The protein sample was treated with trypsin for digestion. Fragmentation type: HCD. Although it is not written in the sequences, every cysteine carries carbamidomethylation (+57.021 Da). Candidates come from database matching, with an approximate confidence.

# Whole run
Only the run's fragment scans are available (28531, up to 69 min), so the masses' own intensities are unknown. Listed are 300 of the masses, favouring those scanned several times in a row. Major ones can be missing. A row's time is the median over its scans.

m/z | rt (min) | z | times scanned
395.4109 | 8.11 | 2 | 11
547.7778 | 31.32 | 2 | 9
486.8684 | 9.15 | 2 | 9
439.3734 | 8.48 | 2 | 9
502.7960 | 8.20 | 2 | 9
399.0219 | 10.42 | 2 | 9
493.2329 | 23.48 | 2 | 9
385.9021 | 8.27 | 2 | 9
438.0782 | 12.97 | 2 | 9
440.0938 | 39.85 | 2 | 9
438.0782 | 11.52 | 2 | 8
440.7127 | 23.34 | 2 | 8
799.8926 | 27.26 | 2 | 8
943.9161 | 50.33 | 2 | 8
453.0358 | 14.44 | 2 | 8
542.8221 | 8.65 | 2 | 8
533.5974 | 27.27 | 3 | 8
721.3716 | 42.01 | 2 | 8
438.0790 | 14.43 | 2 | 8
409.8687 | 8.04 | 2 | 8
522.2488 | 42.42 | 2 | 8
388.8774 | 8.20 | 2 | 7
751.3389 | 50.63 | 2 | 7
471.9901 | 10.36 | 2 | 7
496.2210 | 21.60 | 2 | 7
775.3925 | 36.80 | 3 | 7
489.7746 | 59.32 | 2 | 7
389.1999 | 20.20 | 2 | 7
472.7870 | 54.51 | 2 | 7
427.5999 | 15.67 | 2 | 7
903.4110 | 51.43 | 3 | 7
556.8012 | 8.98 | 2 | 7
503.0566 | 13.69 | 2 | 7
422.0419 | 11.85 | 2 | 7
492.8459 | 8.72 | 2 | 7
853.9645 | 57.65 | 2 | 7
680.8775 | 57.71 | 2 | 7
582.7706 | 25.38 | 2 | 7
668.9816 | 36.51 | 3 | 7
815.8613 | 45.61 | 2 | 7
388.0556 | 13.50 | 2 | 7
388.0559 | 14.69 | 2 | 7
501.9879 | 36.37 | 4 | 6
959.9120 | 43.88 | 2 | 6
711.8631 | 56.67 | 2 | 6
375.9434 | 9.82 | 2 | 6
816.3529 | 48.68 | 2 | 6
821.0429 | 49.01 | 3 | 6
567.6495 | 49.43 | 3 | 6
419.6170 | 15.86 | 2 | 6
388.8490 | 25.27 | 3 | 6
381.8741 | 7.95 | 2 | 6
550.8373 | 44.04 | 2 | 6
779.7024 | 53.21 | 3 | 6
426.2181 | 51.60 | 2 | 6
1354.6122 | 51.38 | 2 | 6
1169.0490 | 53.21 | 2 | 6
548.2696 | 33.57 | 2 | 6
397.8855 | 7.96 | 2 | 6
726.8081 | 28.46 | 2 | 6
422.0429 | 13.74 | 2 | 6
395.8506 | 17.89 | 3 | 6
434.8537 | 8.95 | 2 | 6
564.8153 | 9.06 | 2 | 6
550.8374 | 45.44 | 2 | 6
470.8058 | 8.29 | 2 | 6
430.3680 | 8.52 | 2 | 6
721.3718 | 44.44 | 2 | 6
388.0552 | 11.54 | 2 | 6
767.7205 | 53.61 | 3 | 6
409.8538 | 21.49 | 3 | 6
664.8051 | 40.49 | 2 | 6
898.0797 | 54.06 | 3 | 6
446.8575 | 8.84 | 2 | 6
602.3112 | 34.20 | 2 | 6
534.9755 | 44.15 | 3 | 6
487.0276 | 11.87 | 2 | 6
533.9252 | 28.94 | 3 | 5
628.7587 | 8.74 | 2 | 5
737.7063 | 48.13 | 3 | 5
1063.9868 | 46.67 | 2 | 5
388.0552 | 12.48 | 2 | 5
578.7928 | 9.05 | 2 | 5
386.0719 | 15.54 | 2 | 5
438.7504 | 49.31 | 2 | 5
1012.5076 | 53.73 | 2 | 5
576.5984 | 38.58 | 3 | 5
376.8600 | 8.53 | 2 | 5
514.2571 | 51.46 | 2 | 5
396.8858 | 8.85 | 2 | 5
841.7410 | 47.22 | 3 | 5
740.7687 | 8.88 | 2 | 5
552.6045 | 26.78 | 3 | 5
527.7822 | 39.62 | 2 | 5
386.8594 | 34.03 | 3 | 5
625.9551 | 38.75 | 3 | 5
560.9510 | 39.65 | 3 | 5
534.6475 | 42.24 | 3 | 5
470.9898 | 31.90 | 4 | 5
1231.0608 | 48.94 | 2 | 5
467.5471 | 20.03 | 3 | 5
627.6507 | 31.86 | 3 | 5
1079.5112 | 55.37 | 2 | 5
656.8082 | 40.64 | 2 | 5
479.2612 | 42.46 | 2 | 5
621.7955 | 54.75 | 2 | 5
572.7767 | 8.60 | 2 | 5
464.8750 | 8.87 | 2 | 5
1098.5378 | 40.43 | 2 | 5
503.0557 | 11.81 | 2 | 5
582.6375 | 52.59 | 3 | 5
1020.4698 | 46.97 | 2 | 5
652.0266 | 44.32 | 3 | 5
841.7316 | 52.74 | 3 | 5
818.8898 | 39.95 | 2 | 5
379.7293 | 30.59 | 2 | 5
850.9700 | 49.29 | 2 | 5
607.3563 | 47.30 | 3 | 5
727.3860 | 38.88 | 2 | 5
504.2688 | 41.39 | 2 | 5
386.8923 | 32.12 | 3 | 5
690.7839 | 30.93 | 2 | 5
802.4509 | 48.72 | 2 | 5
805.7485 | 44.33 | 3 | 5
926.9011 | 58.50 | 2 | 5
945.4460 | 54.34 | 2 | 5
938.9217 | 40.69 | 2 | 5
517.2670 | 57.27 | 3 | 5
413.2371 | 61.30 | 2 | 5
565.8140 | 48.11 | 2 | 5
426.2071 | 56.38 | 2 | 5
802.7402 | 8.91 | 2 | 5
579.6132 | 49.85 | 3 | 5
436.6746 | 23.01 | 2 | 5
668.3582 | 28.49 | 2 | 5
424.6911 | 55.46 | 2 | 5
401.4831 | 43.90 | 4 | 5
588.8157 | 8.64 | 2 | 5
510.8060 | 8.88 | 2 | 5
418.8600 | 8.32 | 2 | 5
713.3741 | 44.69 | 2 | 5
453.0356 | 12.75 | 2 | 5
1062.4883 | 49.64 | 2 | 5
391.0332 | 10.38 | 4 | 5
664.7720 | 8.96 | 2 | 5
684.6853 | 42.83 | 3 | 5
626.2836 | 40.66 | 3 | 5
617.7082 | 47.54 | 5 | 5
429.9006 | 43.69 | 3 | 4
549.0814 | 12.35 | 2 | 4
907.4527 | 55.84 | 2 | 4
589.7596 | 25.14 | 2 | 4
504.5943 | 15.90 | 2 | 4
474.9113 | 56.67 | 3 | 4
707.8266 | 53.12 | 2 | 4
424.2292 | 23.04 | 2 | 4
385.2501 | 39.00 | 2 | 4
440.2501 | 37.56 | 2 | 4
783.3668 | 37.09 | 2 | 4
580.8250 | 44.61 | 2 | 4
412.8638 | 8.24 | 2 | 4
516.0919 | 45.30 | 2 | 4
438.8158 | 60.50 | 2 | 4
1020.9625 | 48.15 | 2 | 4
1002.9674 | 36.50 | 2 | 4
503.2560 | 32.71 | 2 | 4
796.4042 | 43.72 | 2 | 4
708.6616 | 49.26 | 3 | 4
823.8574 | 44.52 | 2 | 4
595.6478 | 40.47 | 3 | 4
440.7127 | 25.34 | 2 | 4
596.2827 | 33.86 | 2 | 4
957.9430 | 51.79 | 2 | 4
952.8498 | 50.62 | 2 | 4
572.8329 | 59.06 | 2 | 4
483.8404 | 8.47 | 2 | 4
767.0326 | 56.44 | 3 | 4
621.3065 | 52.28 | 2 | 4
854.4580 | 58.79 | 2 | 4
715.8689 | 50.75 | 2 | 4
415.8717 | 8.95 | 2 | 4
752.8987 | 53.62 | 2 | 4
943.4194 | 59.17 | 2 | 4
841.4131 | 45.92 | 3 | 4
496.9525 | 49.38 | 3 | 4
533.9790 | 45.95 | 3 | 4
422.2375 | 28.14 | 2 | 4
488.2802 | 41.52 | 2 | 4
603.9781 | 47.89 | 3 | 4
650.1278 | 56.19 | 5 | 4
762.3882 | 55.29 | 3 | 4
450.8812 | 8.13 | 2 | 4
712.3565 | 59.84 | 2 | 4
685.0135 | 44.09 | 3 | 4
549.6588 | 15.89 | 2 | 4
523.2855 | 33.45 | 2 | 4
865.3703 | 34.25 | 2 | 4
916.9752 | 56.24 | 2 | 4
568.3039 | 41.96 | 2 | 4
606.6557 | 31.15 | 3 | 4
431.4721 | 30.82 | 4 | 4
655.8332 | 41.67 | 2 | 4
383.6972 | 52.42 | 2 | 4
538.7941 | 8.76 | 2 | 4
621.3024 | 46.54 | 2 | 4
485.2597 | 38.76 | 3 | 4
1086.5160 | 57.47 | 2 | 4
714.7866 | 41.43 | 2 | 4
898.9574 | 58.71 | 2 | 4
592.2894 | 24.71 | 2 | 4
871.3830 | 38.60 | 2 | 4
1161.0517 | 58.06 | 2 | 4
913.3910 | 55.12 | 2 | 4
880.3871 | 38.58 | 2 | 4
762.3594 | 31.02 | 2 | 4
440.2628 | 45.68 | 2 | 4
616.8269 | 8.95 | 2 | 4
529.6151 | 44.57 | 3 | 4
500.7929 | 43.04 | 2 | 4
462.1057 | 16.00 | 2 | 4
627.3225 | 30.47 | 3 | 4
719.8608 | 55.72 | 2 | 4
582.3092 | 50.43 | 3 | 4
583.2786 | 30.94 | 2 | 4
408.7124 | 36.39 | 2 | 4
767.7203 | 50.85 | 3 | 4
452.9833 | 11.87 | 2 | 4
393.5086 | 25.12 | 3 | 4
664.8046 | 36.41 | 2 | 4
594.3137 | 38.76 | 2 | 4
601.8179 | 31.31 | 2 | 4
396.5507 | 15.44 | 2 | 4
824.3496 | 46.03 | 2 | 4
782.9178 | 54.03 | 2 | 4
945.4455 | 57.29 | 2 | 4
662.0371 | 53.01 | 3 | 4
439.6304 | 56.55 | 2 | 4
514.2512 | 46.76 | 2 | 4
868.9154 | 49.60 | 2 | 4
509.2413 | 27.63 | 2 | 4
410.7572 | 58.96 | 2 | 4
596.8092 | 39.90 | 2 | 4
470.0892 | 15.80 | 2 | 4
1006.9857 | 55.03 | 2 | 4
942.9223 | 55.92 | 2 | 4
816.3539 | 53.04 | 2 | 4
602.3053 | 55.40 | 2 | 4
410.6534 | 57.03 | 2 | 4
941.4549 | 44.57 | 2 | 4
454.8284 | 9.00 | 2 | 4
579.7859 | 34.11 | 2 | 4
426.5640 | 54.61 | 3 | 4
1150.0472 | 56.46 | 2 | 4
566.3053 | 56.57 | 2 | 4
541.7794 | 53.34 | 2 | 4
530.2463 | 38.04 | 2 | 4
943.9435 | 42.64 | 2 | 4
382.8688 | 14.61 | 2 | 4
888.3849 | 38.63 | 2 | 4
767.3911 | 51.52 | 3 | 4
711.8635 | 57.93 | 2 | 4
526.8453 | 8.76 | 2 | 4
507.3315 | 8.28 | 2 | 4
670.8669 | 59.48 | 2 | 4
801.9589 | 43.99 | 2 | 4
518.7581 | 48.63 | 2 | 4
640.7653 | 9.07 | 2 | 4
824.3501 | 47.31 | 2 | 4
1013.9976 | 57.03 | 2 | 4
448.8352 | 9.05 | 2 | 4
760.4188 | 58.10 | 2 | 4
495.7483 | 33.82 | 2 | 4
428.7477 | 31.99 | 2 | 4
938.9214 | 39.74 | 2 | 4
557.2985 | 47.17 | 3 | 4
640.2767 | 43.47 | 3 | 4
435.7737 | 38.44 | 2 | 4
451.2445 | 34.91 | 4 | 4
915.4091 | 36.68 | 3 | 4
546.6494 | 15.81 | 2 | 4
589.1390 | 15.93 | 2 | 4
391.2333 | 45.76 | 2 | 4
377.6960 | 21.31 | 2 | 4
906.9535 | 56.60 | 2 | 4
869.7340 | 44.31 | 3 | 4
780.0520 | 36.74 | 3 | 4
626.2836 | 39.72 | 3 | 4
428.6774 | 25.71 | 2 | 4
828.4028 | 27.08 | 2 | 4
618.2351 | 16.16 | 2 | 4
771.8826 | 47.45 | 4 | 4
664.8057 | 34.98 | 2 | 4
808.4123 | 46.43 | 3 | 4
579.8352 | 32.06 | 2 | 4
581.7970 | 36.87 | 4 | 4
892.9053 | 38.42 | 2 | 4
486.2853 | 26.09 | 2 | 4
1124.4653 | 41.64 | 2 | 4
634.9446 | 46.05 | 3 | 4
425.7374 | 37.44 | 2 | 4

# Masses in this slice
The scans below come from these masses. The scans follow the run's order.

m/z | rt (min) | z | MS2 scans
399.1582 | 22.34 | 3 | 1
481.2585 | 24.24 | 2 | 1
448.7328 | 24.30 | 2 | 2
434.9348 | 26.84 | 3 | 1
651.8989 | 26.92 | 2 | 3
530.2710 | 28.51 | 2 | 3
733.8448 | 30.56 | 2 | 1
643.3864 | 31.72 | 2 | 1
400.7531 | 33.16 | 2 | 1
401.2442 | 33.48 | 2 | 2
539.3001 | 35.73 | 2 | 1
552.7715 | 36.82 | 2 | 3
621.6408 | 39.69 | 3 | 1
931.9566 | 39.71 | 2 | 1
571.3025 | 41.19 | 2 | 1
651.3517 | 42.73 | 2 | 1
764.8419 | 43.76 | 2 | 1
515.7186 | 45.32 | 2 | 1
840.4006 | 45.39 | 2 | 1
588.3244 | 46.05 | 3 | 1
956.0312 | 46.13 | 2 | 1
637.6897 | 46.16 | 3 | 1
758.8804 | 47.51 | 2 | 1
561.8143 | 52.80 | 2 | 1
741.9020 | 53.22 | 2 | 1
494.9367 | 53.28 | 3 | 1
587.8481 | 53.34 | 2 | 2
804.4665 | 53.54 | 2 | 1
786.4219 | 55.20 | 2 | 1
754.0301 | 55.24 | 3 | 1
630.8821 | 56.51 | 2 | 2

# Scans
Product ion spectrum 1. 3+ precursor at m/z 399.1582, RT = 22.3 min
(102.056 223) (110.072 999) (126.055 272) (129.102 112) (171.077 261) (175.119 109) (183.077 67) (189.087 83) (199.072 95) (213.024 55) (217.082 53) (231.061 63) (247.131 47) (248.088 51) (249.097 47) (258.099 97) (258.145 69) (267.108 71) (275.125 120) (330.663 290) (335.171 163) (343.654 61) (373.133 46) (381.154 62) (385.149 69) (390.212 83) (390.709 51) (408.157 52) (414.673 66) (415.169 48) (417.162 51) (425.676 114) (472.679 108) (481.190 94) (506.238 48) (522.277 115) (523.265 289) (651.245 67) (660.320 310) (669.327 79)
Peptide candidates:
#1 ESEAQHEHND, probability 0.90
Marked peaks: a1+ (102.056), immonium H (110.072), a2+ (189.087), b2-H2O+ (199.072), b2+ (217.082), y2-NH3+ (231.061), y2+ (248.088), y6-H2O++ (381.154), y3+ (385.149), b4+ (417.162), y7++ (425.676), y8-H2O++ (481.190), y5+ (651.245)

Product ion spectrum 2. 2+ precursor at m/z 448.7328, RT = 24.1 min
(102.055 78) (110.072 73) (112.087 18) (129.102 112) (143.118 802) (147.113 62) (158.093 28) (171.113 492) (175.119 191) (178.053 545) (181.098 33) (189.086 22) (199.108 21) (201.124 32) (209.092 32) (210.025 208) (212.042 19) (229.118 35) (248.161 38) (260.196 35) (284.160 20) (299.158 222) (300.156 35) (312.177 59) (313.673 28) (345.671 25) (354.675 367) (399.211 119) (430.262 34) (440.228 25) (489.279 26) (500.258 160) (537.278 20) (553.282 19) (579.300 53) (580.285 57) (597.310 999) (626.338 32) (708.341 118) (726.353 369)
Peptide candidates:
#1 AVEPTSHR, probability 0.99
Marked peaks: immonium E (102.055), immonium H (110.072), immonium R-NH3 (112.087), a2+ (143.118), y1-NH3+ (158.093), b2+ (171.113), y1+ (175.119), internal-PT-H2O (181.098), internal-TS (189.086), internal-PT (199.108), internal-VE-CO (201.124), internal-VE (229.118), y5++ (299.158), b3+ (300.156), y2+ (312.177), y6-H2O++ (354.675), y3+ (399.211), y4+ (500.258), y5-H2O+ (579.300), y5-NH3+ (580.285), y5+ (597.310), y6-H2O+ (708.341), y6+ (726.353)

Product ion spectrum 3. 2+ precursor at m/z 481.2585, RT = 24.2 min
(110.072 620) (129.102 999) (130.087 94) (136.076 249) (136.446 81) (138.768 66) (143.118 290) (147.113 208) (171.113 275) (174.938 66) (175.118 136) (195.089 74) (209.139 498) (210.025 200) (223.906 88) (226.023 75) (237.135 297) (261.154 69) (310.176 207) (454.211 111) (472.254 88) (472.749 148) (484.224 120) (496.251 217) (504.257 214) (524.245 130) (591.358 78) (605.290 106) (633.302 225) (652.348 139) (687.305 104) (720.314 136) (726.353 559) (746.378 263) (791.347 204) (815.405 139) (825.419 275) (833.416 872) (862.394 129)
Peptide candidates:
#1 KSIEGHYK, probability 0.99
Marked peaks: immonium H (110.072), y1-H2O+ (129.102), y1-NH3+ (130.087), immonium Y (136.076), y1+ (147.113), y2+ (310.176), p-H2O++ (472.254), p-NH3++ (472.749), y4+ (504.257), y5+ (633.302), b6+ (652.348), y6+ (746.378), b7+ (815.405), y7+ (833.416)

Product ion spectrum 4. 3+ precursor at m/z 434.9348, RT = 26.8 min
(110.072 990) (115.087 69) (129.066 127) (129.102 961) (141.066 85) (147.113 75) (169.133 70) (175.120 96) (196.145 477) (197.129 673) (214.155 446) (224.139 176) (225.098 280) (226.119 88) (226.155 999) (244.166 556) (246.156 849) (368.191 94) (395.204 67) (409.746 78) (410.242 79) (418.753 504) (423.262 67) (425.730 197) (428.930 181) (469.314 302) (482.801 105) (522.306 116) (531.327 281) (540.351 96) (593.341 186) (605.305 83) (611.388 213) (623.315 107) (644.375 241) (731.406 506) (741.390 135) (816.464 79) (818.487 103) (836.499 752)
Peptide candidates:
#1 QLPKPQAAPKPK, probability 0.99
Marked peaks: y1-H2O+ (129.102), y1+ (147.113), a2+ (214.155), b2-H2O+ (224.139), y2-H2O+ (226.155), y2+ (244.166), internal-PQAA (368.191), y8-NH3++ (410.242), y8++ (418.753), p-H2O+++ (428.930), y4+ (469.314), y9++ (482.801), internal-PKPQA (522.306), y10++ (531.327), y5+ (540.351), internal-PKPQAA (593.341), y6+ (611.388), y8+ (836.499)

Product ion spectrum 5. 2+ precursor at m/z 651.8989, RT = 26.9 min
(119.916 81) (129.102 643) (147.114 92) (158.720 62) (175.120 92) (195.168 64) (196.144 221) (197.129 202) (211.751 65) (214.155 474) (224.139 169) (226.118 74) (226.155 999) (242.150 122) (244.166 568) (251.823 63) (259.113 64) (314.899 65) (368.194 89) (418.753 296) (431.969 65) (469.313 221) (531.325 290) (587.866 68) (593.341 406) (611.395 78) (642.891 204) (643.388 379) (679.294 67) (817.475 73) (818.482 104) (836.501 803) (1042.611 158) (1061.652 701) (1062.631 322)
The same neutral mass as scan 4, in a different charge state and at about the same time. The peaks in common include scan 4's y1+, y2+, y4+, y6+, y8+, y8++ and y10++.
Peptide candidates:
#1 QLPKPQAAPKPK, probability 0.99
Marked peaks: y1-H2O+ (129.102), y1+ (147.114), a2+ (214.155), b2-H2O+ (224.139), internal-PQ (226.118), y2-H2O+ (226.155), b2+ (242.150), y2+ (244.166), internal-PQAA (368.194), y8++ (418.753), y4+ (469.313), y10++ (531.325), y11++ (587.866), internal-PKPQAA (593.341), y6+ (611.395), p-H2O++ (642.891), p-NH3++ (643.388), y8+ (836.501), b10-NH3+ (1042.611), y10+ (1061.652)

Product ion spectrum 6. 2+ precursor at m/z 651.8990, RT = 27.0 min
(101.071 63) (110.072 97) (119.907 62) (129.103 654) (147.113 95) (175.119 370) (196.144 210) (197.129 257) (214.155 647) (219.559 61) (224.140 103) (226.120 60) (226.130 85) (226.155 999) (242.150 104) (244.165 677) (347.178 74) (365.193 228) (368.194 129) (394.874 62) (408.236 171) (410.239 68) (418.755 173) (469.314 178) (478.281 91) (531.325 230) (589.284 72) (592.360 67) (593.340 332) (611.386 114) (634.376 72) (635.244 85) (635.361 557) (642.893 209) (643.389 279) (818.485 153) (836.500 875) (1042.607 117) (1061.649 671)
Same precursor as scan 5 and at about the same time. Recurring here: that scan's y1+, y2+, y4+, y6+, y8+, y8++, y10+ and y10++.
Peptide candidates:
#1 QLPKPQAAPKPK, probability 0.99
Marked peaks: a1+ (101.071), y1-H2O+ (129.103), y1+ (147.113), a2+ (214.155), b2-H2O+ (224.140), internal-PQ (226.120), y2-H2O+ (226.155), b2+ (242.150), y2+ (244.165), internal-PQAA (368.194), y8-NH3++ (410.239), y8++ (418.755), y4+ (469.314), y10++ (531.325), internal-PKPQAA (593.340), y6+ (611.386), p-H2O++ (642.893), p-NH3++ (643.389), y8+ (836.500), b10-NH3+ (1042.607), y10+ (1061.649)

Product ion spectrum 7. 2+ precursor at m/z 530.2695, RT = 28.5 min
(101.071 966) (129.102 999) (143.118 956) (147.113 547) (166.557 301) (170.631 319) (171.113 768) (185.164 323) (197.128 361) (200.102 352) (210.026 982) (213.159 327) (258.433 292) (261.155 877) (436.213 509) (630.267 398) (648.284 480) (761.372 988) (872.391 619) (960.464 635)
Peptide candidates:
#1 VAQLEEENK, probability 0.99
Marked peaks: immonium Q (101.071), y1-H2O+ (129.102), a2+ (143.118), y1+ (147.113), b2+ (171.113), internal-AQ (200.102), y2+ (261.155), y7-H2O++ (436.213), y5-H2O+ (630.267), y5+ (648.284), y6+ (761.372), y8+ (960.464)

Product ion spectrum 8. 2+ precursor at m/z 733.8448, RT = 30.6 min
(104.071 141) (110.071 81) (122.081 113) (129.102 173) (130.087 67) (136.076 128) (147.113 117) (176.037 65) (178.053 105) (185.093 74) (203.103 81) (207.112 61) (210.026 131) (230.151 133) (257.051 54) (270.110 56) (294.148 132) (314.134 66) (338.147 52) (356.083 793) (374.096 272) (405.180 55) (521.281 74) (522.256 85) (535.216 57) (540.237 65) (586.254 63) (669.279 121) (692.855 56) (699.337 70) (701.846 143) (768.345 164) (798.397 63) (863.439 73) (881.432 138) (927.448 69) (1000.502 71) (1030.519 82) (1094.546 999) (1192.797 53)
Peptide candidates:
#1 TTEAHEVIYEM[Oxidation]K, probability 0.99
Marked peaks: immonium H (110.071), y1-H2O+ (129.102), y1-NH3+ (130.087), immonium Y (136.076), y1+ (147.113), b2-H2O+ (185.093), b2+ (203.103), y2-CH4SO+ (230.151), y2+ (294.148), b3-H2O+ (314.134), internal-EAH (338.147), y3-H2O+ (405.180), y4-CH4SO+ (522.256), b5+ (540.237), y4+ (586.254), b6+ (669.279), y5+ (699.337), p-CH4SO++ (701.846), b7+ (768.345), y6+ (798.397), b8+ (881.432), y7+ (927.448), y8-CH4SO+ (1000.502)

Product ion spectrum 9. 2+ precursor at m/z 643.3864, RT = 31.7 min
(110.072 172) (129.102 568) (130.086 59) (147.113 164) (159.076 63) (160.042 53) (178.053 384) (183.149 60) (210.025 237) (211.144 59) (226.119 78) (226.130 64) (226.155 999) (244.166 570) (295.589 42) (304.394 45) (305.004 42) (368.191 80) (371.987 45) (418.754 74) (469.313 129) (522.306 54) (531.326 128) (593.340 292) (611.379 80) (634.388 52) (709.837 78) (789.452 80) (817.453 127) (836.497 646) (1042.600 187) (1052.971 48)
Relative to scan 4, the neutral mass is about 17.02 Da lighter. Recurring here: that scan's y1+, y2+, y4+, y8+, y8++ and y10++.
Peptide candidates:
#1 [Gln->pyro-Glu]-QLPKPQAAPKPK, probability 0.99
Marked peaks: y1-H2O+ (129.102), y1-NH3+ (130.086), y1+ (147.113), y2-H2O+ (226.155), y2+ (244.166), internal-PQAA (368.191), y8++ (418.754), y4+ (469.313), internal-PKPQA (522.306), y10++ (531.326), internal-PKPQAA (593.340), b8+ (817.453), y8+ (836.497), b10+ (1042.600)

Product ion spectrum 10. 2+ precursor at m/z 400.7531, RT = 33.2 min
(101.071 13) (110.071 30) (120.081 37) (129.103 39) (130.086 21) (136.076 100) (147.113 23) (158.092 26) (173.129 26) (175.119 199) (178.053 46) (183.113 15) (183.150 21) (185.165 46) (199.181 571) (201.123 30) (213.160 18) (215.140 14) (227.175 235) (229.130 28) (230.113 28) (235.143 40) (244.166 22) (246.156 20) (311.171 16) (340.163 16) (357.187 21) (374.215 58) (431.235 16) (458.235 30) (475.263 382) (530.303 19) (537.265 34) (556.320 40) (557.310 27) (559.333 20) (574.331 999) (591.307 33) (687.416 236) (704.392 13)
Peptide candidates:
#1 LLVTQAR, probability 0.99
Marked peaks: immonium Q (101.071), y1-NH3+ (158.092), internal-VT-CO (173.129), y1+ (175.119), internal-VT-H2O (183.113), internal-LV-CO (185.165), a2+ (199.181), internal-VT (201.123), internal-LV (213.160), b2+ (227.175), y2-NH3+ (229.130), internal-TQ (230.113), y2+ (246.156), y3-NH3+ (357.187), y3+ (374.215), y4-NH3+ (458.235), y4+ (475.263), y5-H2O+ (556.320), y5-NH3+ (557.310), y5+ (574.331), y6+ (687.416)

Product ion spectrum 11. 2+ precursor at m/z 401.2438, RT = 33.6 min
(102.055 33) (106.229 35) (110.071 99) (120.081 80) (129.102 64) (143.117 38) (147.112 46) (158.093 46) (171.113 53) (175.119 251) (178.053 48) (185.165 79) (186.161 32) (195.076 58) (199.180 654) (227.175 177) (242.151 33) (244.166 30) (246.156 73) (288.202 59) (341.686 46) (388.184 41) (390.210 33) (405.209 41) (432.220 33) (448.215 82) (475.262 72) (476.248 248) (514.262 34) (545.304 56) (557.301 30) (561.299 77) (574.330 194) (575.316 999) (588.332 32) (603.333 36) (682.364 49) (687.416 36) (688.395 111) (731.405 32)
Peptide candidates:
#1 LIVATER, probability 0.85
Marked peaks: immonium E (102.055), internal-VA-CO (143.117), y1-NH3+ (158.093), internal-VA (171.113), y1+ (175.119), a2+ (199.180), b2+ (227.175), y3-NH3+ (388.184), y3+ (405.209), y4+ (476.248), y5-H2O+ (557.301), y5+ (575.316), y6+ (688.395)

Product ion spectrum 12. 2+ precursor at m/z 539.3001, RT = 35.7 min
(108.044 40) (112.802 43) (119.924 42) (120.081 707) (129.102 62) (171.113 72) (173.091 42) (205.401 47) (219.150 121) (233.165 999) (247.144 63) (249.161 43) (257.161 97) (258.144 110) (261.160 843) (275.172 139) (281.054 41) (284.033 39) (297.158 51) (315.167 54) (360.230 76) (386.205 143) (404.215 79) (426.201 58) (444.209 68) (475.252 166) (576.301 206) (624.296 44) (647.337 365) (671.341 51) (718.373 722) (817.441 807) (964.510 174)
Peptide candidates:
#1 IFVAATAEQK, probability 0.99
Marked peaks: immonium F (120.081), y1-H2O+ (129.102), internal-VA (171.113), internal-AT (173.091), internal-FV-CO (219.150), a2+ (233.165), internal-FV (247.144), y2-H2O+ (257.161), y2-NH3+ (258.144), b2+ (261.160), y2+ (275.172), y6-H2O++ (315.167), b3+ (360.230), y3-H2O+ (386.205), y3+ (404.215), y4+ (475.252), y5+ (576.301), y6+ (647.337), y7+ (718.373), y8+ (817.441), y9+ (964.510)

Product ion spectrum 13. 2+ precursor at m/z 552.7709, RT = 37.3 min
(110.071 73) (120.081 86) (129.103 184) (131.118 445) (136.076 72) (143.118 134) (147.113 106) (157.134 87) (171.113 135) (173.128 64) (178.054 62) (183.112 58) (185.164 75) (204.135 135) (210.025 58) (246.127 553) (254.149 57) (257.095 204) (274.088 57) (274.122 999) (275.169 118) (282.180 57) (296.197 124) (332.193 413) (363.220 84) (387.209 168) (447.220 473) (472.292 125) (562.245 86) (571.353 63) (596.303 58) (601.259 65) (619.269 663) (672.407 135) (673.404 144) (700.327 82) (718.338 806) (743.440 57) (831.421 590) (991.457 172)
Peptide candidates:
#1 ICIVGDN[Deamidated]GAGK, probability 0.99
Marked peaks: y1-H2O+ (129.103), y1+ (147.113), y2+ (204.135), a2+ (246.127), b2+ (274.122), y3+ (275.169), y4+ (332.193), b3+ (387.209), y5+ (447.220), y6+ (562.245), y7-H2O+ (601.259), y7+ (619.269), y8-H2O+ (700.327), y8+ (718.338), y9+ (831.421), y10+ (991.457)

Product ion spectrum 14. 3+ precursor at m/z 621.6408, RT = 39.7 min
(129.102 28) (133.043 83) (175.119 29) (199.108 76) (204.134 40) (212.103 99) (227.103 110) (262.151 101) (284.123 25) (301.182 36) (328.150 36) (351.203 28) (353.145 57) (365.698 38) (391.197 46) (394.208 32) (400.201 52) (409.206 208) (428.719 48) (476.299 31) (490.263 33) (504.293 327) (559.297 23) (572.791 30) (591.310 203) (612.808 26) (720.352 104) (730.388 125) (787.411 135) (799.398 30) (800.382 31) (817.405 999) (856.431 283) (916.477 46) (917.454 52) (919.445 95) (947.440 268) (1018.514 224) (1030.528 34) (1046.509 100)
Peptide candidates:
#1 RYALPEGCVPETVESR, probability 0.99
Marked peaks: immonium C(cam) (133.043), y1+ (175.119), internal-PE-CO (199.108), internal-PE (227.103), y2+ (262.151), internal-PEG (284.123), internal-PET (328.150), b6++ (365.698), y3+ (391.197), b7++ (394.208), y7-H2O++ (400.201), y7++ (409.206), a4+ (476.299), y4+ (490.263), b4+ (504.293), y5+ (591.310), y6+ (720.352), b6+ (730.388), b7+ (787.411), y7-H2O+ (799.398), y7-NH3+ (800.382), y7+ (817.405), y8+ (916.477), a8+ (919.445), b8+ (947.440), a9+ (1018.514), b9+ (1046.509)

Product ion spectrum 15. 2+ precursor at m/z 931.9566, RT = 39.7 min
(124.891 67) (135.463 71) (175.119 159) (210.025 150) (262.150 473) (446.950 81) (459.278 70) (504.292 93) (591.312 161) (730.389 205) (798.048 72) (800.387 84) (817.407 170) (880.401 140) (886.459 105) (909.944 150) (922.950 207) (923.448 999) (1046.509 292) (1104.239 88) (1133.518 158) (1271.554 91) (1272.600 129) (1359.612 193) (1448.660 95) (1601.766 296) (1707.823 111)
The same neutral mass as scan 14, in a different charge state and at about the same time. The peaks in common include scan 14's b4+, b6+, b9+, y1+, y2+, y5+ and y7+.
Peptide candidates:
#1 RYALPEGCVPETVESR, probability 0.90
Marked peaks: y1+ (175.119), y2+ (262.150), b4+ (504.292), y5+ (591.312), b6+ (730.389), y7-NH3+ (800.387), y7+ (817.407), p-H2O++ (922.950), p-NH3++ (923.448), b9+ (1046.509), y10+ (1133.518), b11+ (1272.600), y12+ (1359.612), b14+ (1601.766)

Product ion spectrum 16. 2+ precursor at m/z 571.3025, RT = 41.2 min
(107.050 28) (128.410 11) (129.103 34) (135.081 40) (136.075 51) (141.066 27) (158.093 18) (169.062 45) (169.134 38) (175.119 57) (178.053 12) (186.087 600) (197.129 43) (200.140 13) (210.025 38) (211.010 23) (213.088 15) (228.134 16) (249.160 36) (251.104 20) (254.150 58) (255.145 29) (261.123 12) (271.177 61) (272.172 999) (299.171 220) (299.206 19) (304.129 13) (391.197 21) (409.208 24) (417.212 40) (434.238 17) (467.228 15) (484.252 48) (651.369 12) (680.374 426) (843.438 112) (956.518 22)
Peptide candidates:
#1 ANIYPVPDPR, probability 0.99
Marked peaks: immonium Y (136.075), a2+ (158.093), b2-NH3+ (169.062), internal-PV-CO (169.134), y1+ (175.119), b2+ (186.087), internal-PV (197.129), internal-NI-CO (200.140), internal-PD (213.088), internal-NI (228.134), y2-NH3+ (255.145), internal-YP (261.123), a3+ (271.177), y2+ (272.172), b3+ (299.171), internal-NIY (391.197), internal-PVPD (409.208), y4-NH3+ (467.228), y4+ (484.252), y6+ (680.374), y7+ (843.438), y8+ (956.518)

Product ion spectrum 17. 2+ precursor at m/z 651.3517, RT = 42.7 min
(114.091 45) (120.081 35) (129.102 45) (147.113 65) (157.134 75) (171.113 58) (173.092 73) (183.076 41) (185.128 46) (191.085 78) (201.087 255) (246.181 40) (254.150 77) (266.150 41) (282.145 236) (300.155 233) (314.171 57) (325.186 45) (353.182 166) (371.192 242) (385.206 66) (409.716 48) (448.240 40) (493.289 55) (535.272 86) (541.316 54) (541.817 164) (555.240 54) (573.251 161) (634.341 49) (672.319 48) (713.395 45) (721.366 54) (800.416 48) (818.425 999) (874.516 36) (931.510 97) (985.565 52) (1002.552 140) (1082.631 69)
Peptide candidates:
#1 EAVAIPSVSSDVK, probability 0.99
Marked peaks: y1-H2O+ (129.102), y1+ (147.113), internal-AI-CO (157.134), internal-AV (171.113), a2+ (173.092), b2-H2O+ (183.076), internal-AI (185.128), b2+ (201.087), y2+ (246.181), b3-H2O+ (282.145), b3+ (300.155), b4-H2O+ (353.182), b4+ (371.192), y8++ (409.716), y4+ (448.240), y5+ (535.272), internal-PSVSSD (573.251), y6+ (634.341), y7+ (721.366), y8-H2O+ (800.416), y8+ (818.425), y9+ (931.510), y10+ (1002.552)

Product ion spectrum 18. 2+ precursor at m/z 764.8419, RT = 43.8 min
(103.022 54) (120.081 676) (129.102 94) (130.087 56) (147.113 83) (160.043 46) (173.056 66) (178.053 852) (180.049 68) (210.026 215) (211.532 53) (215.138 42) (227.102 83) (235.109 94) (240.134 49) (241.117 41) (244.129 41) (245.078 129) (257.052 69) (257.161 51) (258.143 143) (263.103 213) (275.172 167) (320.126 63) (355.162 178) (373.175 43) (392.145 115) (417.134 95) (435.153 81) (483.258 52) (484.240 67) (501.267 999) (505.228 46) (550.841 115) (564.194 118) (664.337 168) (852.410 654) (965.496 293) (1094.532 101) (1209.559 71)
Peptide candidates:
#1 GDFDEISTYPEQK, probability 0.99
Marked peaks: immonium F (120.081), y1-H2O+ (129.102), y1-NH3+ (130.087), y1+ (147.113), b2+ (173.056), internal-PE (227.102), internal-DF-CO (235.109), internal-DE (245.078), y2-H2O+ (257.161), y2-NH3+ (258.143), internal-DF (263.103), y2+ (275.172), b3+ (320.126), internal-PEQ (355.162), internal-FDE (392.145), b4+ (435.153), y4-H2O+ (483.258), y4-NH3+ (484.240), y4+ (501.267), internal-FDEI (505.228), b5+ (564.194), y5+ (664.337), y7+ (852.410), y8+ (965.496), y9+ (1094.532), y10+ (1209.559)

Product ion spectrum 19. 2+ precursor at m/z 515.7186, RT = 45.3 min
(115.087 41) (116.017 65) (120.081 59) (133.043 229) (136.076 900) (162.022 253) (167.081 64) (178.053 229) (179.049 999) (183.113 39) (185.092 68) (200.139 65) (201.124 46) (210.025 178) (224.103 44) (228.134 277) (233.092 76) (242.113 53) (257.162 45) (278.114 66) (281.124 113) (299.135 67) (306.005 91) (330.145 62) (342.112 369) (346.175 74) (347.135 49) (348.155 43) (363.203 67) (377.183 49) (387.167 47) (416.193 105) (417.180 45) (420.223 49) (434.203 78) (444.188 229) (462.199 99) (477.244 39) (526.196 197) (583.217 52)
Peptide candidates:
#1 GGLYGGPSYC, probability 0.99
Marked peaks: immonium C(cam) (133.043), immonium Y (136.076), internal-PS-H2O (167.081), y1+ (179.049), internal-PS (185.092), a3+ (200.139), internal-GPS-H2O (224.103), b3+ (228.134), internal-GPS (242.113), internal-YGG (278.114), internal-GGPS (299.135), internal-PSY-H2O (330.145), y2+ (342.112), internal-PSY (348.155), y4+ (526.196), y5+ (583.217)

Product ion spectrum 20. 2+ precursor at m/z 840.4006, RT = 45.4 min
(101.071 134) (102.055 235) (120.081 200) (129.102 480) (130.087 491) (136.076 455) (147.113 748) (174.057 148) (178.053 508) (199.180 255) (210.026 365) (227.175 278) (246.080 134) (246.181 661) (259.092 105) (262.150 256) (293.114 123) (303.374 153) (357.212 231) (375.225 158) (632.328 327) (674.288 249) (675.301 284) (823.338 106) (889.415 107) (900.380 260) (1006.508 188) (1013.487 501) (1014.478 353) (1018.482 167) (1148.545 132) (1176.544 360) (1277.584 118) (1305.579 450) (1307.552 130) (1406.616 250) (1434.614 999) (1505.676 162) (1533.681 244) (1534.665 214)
Peptide candidates:
#1 [Acetyl]-MQDTRPELYEEVK, probability 0.99
Marked peaks: immonium Q (101.071), immonium E (102.055), y1-H2O+ (129.102), y1-NH3+ (130.087), immonium Y (136.076), y1+ (147.113), b1+ (174.057), y2+ (246.181), internal-EE (259.092), internal-YE (293.114), y3-H2O+ (357.212), y3+ (375.225), y10++ (632.328), b5+ (674.288), b7+ (900.380), y8+ (1006.508), b8+ (1013.487), a9+ (1148.545), b9+ (1176.544), a10+ (1277.584), b10+ (1305.579), a11+ (1406.616), b11+ (1434.614), b12+ (1533.681)

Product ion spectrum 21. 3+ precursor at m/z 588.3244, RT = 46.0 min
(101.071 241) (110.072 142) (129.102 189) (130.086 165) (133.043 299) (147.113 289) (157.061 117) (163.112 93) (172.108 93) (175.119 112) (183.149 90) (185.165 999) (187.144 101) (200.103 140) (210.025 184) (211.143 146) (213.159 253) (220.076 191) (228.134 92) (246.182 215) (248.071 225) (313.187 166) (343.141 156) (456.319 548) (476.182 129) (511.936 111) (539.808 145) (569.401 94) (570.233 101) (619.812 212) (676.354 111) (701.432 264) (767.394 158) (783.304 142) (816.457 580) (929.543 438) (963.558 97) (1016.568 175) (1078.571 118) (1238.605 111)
Peptide candidates:
#1 LVQALCN[Deamidated]EHQIPLVK, probability 0.98
Marked peaks: immonium Q (101.071), immonium H (110.072), y1-H2O+ (129.102), y1-NH3+ (130.086), immonium C(cam) (133.043), y1+ (147.113), internal-QA-CO (172.108), internal-IP-CO (183.149), a2+ (185.165), internal-QA (200.103), internal-IP (211.143), b2+ (213.159), internal-VQ (228.134), y2+ (246.182), internal-QAL (313.187), y4+ (456.319), y5+ (569.401), y10++ (619.812), y11++ (676.354), y13-NH3++ (767.394), y8+ (963.558), y9+ (1078.571), y10+ (1238.605)

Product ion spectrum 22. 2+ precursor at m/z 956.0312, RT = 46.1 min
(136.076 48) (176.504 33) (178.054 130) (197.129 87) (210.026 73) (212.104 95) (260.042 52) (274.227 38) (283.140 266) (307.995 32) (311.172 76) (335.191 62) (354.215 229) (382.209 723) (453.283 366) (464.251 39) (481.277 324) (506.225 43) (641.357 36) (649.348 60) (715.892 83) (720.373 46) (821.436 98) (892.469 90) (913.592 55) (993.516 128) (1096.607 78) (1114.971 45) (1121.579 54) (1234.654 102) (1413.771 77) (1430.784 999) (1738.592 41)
Peptide candidates:
#1 VPNAVPVLQTATASQVTSK, probability 0.99
Marked peaks: b2+ (197.129), internal-PN (212.104), internal-PNA (283.140), b3+ (311.172), y3+ (335.191), a4+ (354.215), b4+ (382.209), a5+ (453.283), b5-NH3+ (464.251), b5+ (481.277), y6+ (649.348), y14++ (715.892), y8+ (821.436), y9+ (892.469), y10+ (993.516), y11+ (1121.579), y12+ (1234.654), y14-NH3+ (1413.771), y14+ (1430.784)

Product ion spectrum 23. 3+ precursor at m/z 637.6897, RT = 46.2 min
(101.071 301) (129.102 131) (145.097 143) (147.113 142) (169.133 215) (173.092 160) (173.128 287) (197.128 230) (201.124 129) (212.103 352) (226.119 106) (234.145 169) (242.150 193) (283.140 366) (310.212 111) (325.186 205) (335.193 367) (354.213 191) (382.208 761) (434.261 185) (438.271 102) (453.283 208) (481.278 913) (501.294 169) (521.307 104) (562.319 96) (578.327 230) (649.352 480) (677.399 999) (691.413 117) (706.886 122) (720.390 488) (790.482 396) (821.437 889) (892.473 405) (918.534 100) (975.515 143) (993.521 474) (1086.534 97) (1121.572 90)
Same neutral mass as scan 22, in a different charge state and at about the same time. The peaks in common include scan 22's b4+, b5+, y3+, y6+, y8+, y9+, y10+ and y11+.
Peptide candidates:
#1 VPNAVPVLQTATASQVTSK, probability 0.99
Marked peaks: immonium Q (101.071), y1-H2O+ (129.102), internal-TA-CO (145.097), y1+ (147.113), a2+ (169.133), internal-TA (173.092), internal-VT-CO (173.128), b2+ (197.128), internal-VT (201.124), internal-PN (212.103), y2+ (234.145), internal-LQ (242.150), internal-PNA (283.140), internal-PVL (310.212), y3+ (335.193), a4+ (354.213), b4+ (382.208), y4+ (434.261), internal-PVLQ (438.271), a5+ (453.283), b5+ (481.278), y5+ (562.319), b6+ (578.327), y6+ (649.352), b7+ (677.399), y14-H2O++ (706.886), y7+ (720.390), b8+ (790.482), y8+ (821.437), y9+ (892.473), b9+ (918.534), y10-H2O+ (975.515), y10+ (993.521), y11+ (1121.572)

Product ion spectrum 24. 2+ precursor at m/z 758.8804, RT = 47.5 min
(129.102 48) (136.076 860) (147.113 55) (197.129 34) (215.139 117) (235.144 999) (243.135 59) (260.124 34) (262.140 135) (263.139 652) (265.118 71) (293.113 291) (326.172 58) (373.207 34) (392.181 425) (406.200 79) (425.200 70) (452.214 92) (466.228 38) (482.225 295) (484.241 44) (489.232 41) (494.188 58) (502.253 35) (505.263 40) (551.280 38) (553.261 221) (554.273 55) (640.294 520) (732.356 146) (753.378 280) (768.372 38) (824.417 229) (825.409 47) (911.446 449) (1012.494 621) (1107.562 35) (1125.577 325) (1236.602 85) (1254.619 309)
Peptide candidates:
#1 VYELTSAISAGYDK, probability 0.99
Marked peaks: y1-H2O+ (129.102), immonium Y (136.076), y1+ (147.113), internal-LT-H2O (197.129), internal-LT (215.139), a2+ (235.144), internal-EL (243.135), internal-TSA (260.124), y2+ (262.140), b2+ (263.139), internal-YE-CO (265.118), internal-YE (293.113), internal-LTSA (373.207), b3+ (392.181), internal-YEL (406.200), y3+ (425.200), y4+ (482.225), b4+ (505.263), y5+ (553.261), y6+ (640.294), y7+ (753.378), y8+ (824.417), y9+ (911.446), y10+ (1012.494), y11-H2O+ (1107.562), y11+ (1125.577), y12-H2O+ (1236.602), y12+ (1254.619)

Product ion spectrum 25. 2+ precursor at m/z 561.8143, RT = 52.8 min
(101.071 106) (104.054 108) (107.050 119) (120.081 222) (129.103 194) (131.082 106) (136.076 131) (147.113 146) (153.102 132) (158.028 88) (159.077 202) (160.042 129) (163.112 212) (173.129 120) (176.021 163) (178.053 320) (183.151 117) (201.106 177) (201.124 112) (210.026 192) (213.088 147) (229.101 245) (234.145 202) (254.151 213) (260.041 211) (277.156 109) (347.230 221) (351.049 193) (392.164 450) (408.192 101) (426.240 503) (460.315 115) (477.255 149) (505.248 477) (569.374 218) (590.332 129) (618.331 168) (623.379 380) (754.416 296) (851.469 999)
Peptide candidates:
#1 ASLPMYLLSK, probability 0.99
Marked peaks: immonium M (104.054), y1-H2O+ (129.103), a2+ (131.082), immonium Y (136.076), y1+ (147.113), b2+ (159.077), internal-SL-CO (173.129), internal-PM-CO (201.106), internal-SL (201.124), internal-PM (229.101), y2+ (234.145), b3-H2O+ (254.151), internal-YL (277.156), y3+ (347.230), internal-PMY (392.164), y7++ (426.240), y4+ (460.315), internal-LPMY (505.248), internal-PMYLL (618.331), y5+ (623.379), y6+ (754.416), y7+ (851.469)

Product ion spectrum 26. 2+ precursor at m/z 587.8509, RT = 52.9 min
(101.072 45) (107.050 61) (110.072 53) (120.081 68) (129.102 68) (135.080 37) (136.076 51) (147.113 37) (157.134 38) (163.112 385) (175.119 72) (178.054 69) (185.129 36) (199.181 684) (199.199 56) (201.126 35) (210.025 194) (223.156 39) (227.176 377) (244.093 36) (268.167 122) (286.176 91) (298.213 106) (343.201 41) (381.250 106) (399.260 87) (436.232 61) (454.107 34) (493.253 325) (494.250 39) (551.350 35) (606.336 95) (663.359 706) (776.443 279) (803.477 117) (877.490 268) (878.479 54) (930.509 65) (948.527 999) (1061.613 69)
Peptide candidates:
#1 IIATLGIGGFGR, probability 0.99
Marked peaks: immonium F (120.081), internal-IA-CO (157.134), y1+ (175.119), internal-IA (185.129), a2+ (199.181), b2+ (227.176), internal-IAT-H2O (268.167), internal-IAT (286.176), b3+ (298.213), internal-ATLG (343.201), b4-H2O+ (381.250), b4+ (399.260), y4+ (436.232), y5+ (493.253), y6+ (606.336), y7+ (663.359), y8+ (776.443), y9+ (877.490), y10-H2O+ (930.509), y10+ (948.527), y11+ (1061.613)

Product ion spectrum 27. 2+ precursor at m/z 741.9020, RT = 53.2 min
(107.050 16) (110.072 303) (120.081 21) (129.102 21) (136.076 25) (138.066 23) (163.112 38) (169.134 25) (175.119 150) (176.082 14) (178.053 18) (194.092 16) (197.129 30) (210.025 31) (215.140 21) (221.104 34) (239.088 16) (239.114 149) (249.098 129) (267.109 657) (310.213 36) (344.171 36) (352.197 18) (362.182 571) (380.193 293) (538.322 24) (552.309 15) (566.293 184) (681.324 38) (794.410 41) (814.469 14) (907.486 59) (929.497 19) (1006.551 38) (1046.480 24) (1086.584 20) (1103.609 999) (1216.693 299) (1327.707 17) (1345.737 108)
Peptide candidates:
#1 HEIPVLLDLYDR, probability 0.99
Marked peaks: immonium H (110.072), immonium Y (136.076), internal-PV-CO (169.134), y1+ (175.119), internal-PV (197.129), a2+ (239.114), b2-H2O+ (249.098), b2+ (267.109), internal-IPV (310.213), a3+ (352.197), b3-H2O+ (362.182), b3+ (380.193), internal-PVLLD (538.322), y9++ (552.309), y4+ (566.293), y5+ (681.324), y6+ (794.410), y7+ (907.486), y8+ (1006.551), y9-NH3+ (1086.584), y9+ (1103.609), y10+ (1216.693), y11+ (1345.737)

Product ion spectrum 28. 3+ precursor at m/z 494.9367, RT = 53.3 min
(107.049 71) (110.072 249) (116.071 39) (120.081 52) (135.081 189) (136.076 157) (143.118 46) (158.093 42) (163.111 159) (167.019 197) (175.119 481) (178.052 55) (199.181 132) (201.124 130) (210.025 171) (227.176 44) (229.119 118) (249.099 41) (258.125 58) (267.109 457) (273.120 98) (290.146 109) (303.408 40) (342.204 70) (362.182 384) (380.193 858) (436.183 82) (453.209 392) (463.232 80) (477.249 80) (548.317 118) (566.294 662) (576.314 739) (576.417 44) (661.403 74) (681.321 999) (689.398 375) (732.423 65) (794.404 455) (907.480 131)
Same neutral mass as scan 27, at another charge and at about the same time. The peaks in common include that scan's b2+, b3+, y1+, y4+, y5+, y6+ and y7+.
Peptide candidates:
#1 HEIPVLLDLYDR, probability 0.99
Marked peaks: immonium H (110.072), immonium Y (136.076), y1-NH3+ (158.093), y1+ (175.119), internal-LL-CO (199.181), internal-LD-CO (201.124), internal-LL (227.176), internal-LD (229.119), b2-H2O+ (249.099), b2+ (267.109), y2-NH3+ (273.120), y2+ (290.146), internal-LLD (342.204), b3-H2O+ (362.182), b3+ (380.193), y3-NH3+ (436.183), y3+ (453.209), b4+ (477.249), a5+ (548.317), y4+ (566.294), b5+ (576.314), a6+ (661.403), y5+ (681.321), b6+ (689.398), y6+ (794.404), y7+ (907.480)

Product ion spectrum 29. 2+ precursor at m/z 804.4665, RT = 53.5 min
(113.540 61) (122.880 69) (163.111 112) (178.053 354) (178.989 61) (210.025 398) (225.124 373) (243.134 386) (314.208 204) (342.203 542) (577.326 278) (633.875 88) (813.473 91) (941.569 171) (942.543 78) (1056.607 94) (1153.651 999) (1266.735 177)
Peptide candidates:
#1 [Acetyl]-SLVIPDKFQHILR, probability 0.99
Marked peaks: b2-H2O+ (225.124), b2+ (243.134), a3+ (314.208), b3+ (342.203), y9++ (577.326), y10++ (633.875), y6+ (813.473), y7+ (941.569), b8+ (942.543), y8+ (1056.607), y9+ (1153.651), y10+ (1266.735)

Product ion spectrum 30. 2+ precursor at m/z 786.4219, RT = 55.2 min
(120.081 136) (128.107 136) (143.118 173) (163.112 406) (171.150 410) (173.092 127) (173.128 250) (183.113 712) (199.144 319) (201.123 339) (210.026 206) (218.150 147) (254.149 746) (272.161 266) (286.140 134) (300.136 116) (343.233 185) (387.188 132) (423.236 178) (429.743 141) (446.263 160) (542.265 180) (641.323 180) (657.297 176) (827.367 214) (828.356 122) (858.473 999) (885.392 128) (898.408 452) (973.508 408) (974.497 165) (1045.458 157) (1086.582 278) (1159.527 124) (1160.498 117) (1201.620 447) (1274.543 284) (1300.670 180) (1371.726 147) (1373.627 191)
Peptide candidates:
#1 VTAVDLDPAMLEVAK, probability 0.99
Marked peaks: internal-TA (173.092), a2+ (173.128), b2-H2O+ (183.113), b2+ (201.123), y2+ (218.150), b3-H2O+ (254.149), b3+ (272.161), internal-AVD (286.140), internal-PAM (300.136), internal-TAVD (387.188), y8++ (429.743), y4+ (446.263), internal-PAMLE (542.265), y8+ (858.473), y9+ (973.508), y10+ (1086.582), y11+ (1201.620), y12+ (1300.670), y13+ (1371.726)
Likely also present: VVVDNFASAMDFTR, 2+, precursor 786.38. Ions: b2+ (199.144), y3+ (423.236), y8+ (898.408), y10+ (1159.527), y11+ (1274.543), y12+ (1373.627)

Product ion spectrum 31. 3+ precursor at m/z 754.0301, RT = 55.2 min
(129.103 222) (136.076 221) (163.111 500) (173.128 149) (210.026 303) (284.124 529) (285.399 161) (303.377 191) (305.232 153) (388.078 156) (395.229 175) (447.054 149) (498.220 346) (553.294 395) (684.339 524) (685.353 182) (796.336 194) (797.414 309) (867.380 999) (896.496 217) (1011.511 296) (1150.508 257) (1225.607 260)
Peptide candidates:
#1 GVCDHAGVAPADVDVLMGTFTK, probability 0.90
Marked peaks: a2+ (129.103), internal-PAD (284.124), y3+ (395.229), internal-PADVD (498.220), y5+ (553.294), y6+ (684.339), b8+ (796.336), y7+ (797.414), b9+ (867.380), y8+ (896.496), y9+ (1011.511), b12+ (1150.508), y11+ (1225.607)

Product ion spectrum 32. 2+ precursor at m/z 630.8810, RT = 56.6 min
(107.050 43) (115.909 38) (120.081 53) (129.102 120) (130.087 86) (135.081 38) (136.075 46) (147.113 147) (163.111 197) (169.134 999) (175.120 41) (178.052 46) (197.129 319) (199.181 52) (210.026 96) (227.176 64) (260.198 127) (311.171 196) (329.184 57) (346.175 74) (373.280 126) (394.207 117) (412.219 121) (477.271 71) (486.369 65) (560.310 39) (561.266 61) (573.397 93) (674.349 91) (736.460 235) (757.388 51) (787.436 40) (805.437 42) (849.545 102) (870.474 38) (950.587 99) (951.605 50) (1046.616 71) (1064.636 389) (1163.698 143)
Peptide candidates:
#1 PVNTIYSILLK, probability 0.99
Marked peaks: y1-H2O+ (129.102), y1-NH3+ (130.087), immonium Y (136.075), y1+ (147.113), a2+ (169.134), b2+ (197.129), internal-IL-CO (199.181), internal-IL (227.176), y2+ (260.198), b3+ (311.171), internal-NTI (329.184), y3+ (373.280), b4-H2O+ (394.207), b4+ (412.219), internal-IYSI (477.271), y4+ (486.369), y5+ (573.397), y6+ (736.460), b7-H2O+ (757.388), y7+ (849.545), b8-H2O+ (870.474), y8+ (950.587), y9-H2O+ (1046.616), y9+ (1064.636), y10+ (1163.698)

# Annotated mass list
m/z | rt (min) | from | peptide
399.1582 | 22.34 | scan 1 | ESEAQHEHND
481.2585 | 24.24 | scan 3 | KSIEGHYK
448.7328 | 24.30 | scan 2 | AVEPTSHR
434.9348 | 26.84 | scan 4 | QLPKPQAAPKPK
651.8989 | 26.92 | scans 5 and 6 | QLPKPQAAPKPK
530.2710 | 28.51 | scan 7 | VAQLEEENK
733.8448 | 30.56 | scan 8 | TTEAHEVIYEM[Oxidation]K
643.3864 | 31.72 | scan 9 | [Gln->pyro-Glu]-QLPKPQAAPKPK
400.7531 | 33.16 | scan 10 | LLVTQAR
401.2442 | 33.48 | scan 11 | LIVATER
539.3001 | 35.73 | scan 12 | IFVAATAEQK
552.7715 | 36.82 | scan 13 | ICIVGDN[Deamidated]GAGK
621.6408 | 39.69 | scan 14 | RYALPEGCVPETVESR
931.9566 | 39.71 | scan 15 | RYALPEGCVPETVESR
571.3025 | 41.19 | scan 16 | ANIYPVPDPR
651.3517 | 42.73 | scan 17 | EAVAIPSVSSDVK
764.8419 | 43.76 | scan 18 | GDFDEISTYPEQK
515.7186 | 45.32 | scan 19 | GGLYGGPSYC
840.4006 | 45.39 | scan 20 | [Acetyl]-MQDTRPELYEEVK
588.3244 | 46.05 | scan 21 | LVQALCN[Deamidated]EHQIPLVK
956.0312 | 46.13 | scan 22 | VPNAVPVLQTATASQVTSK
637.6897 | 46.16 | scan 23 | VPNAVPVLQTATASQVTSK
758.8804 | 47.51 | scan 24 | VYELTSAISAGYDK
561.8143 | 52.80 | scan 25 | ASLPMYLLSK
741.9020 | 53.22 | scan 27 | HEIPVLLDLYDR
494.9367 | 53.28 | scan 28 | HEIPVLLDLYDR
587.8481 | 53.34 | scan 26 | IIATLGIGGFGR
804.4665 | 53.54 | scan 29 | [Acetyl]-SLVIPDKFQHILR
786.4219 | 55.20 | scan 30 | VTAVDLDPAMLEVAK
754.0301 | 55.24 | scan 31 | GVCDHAGVAPADVDVLMGTFTK
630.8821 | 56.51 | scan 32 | PVNTIYSILLK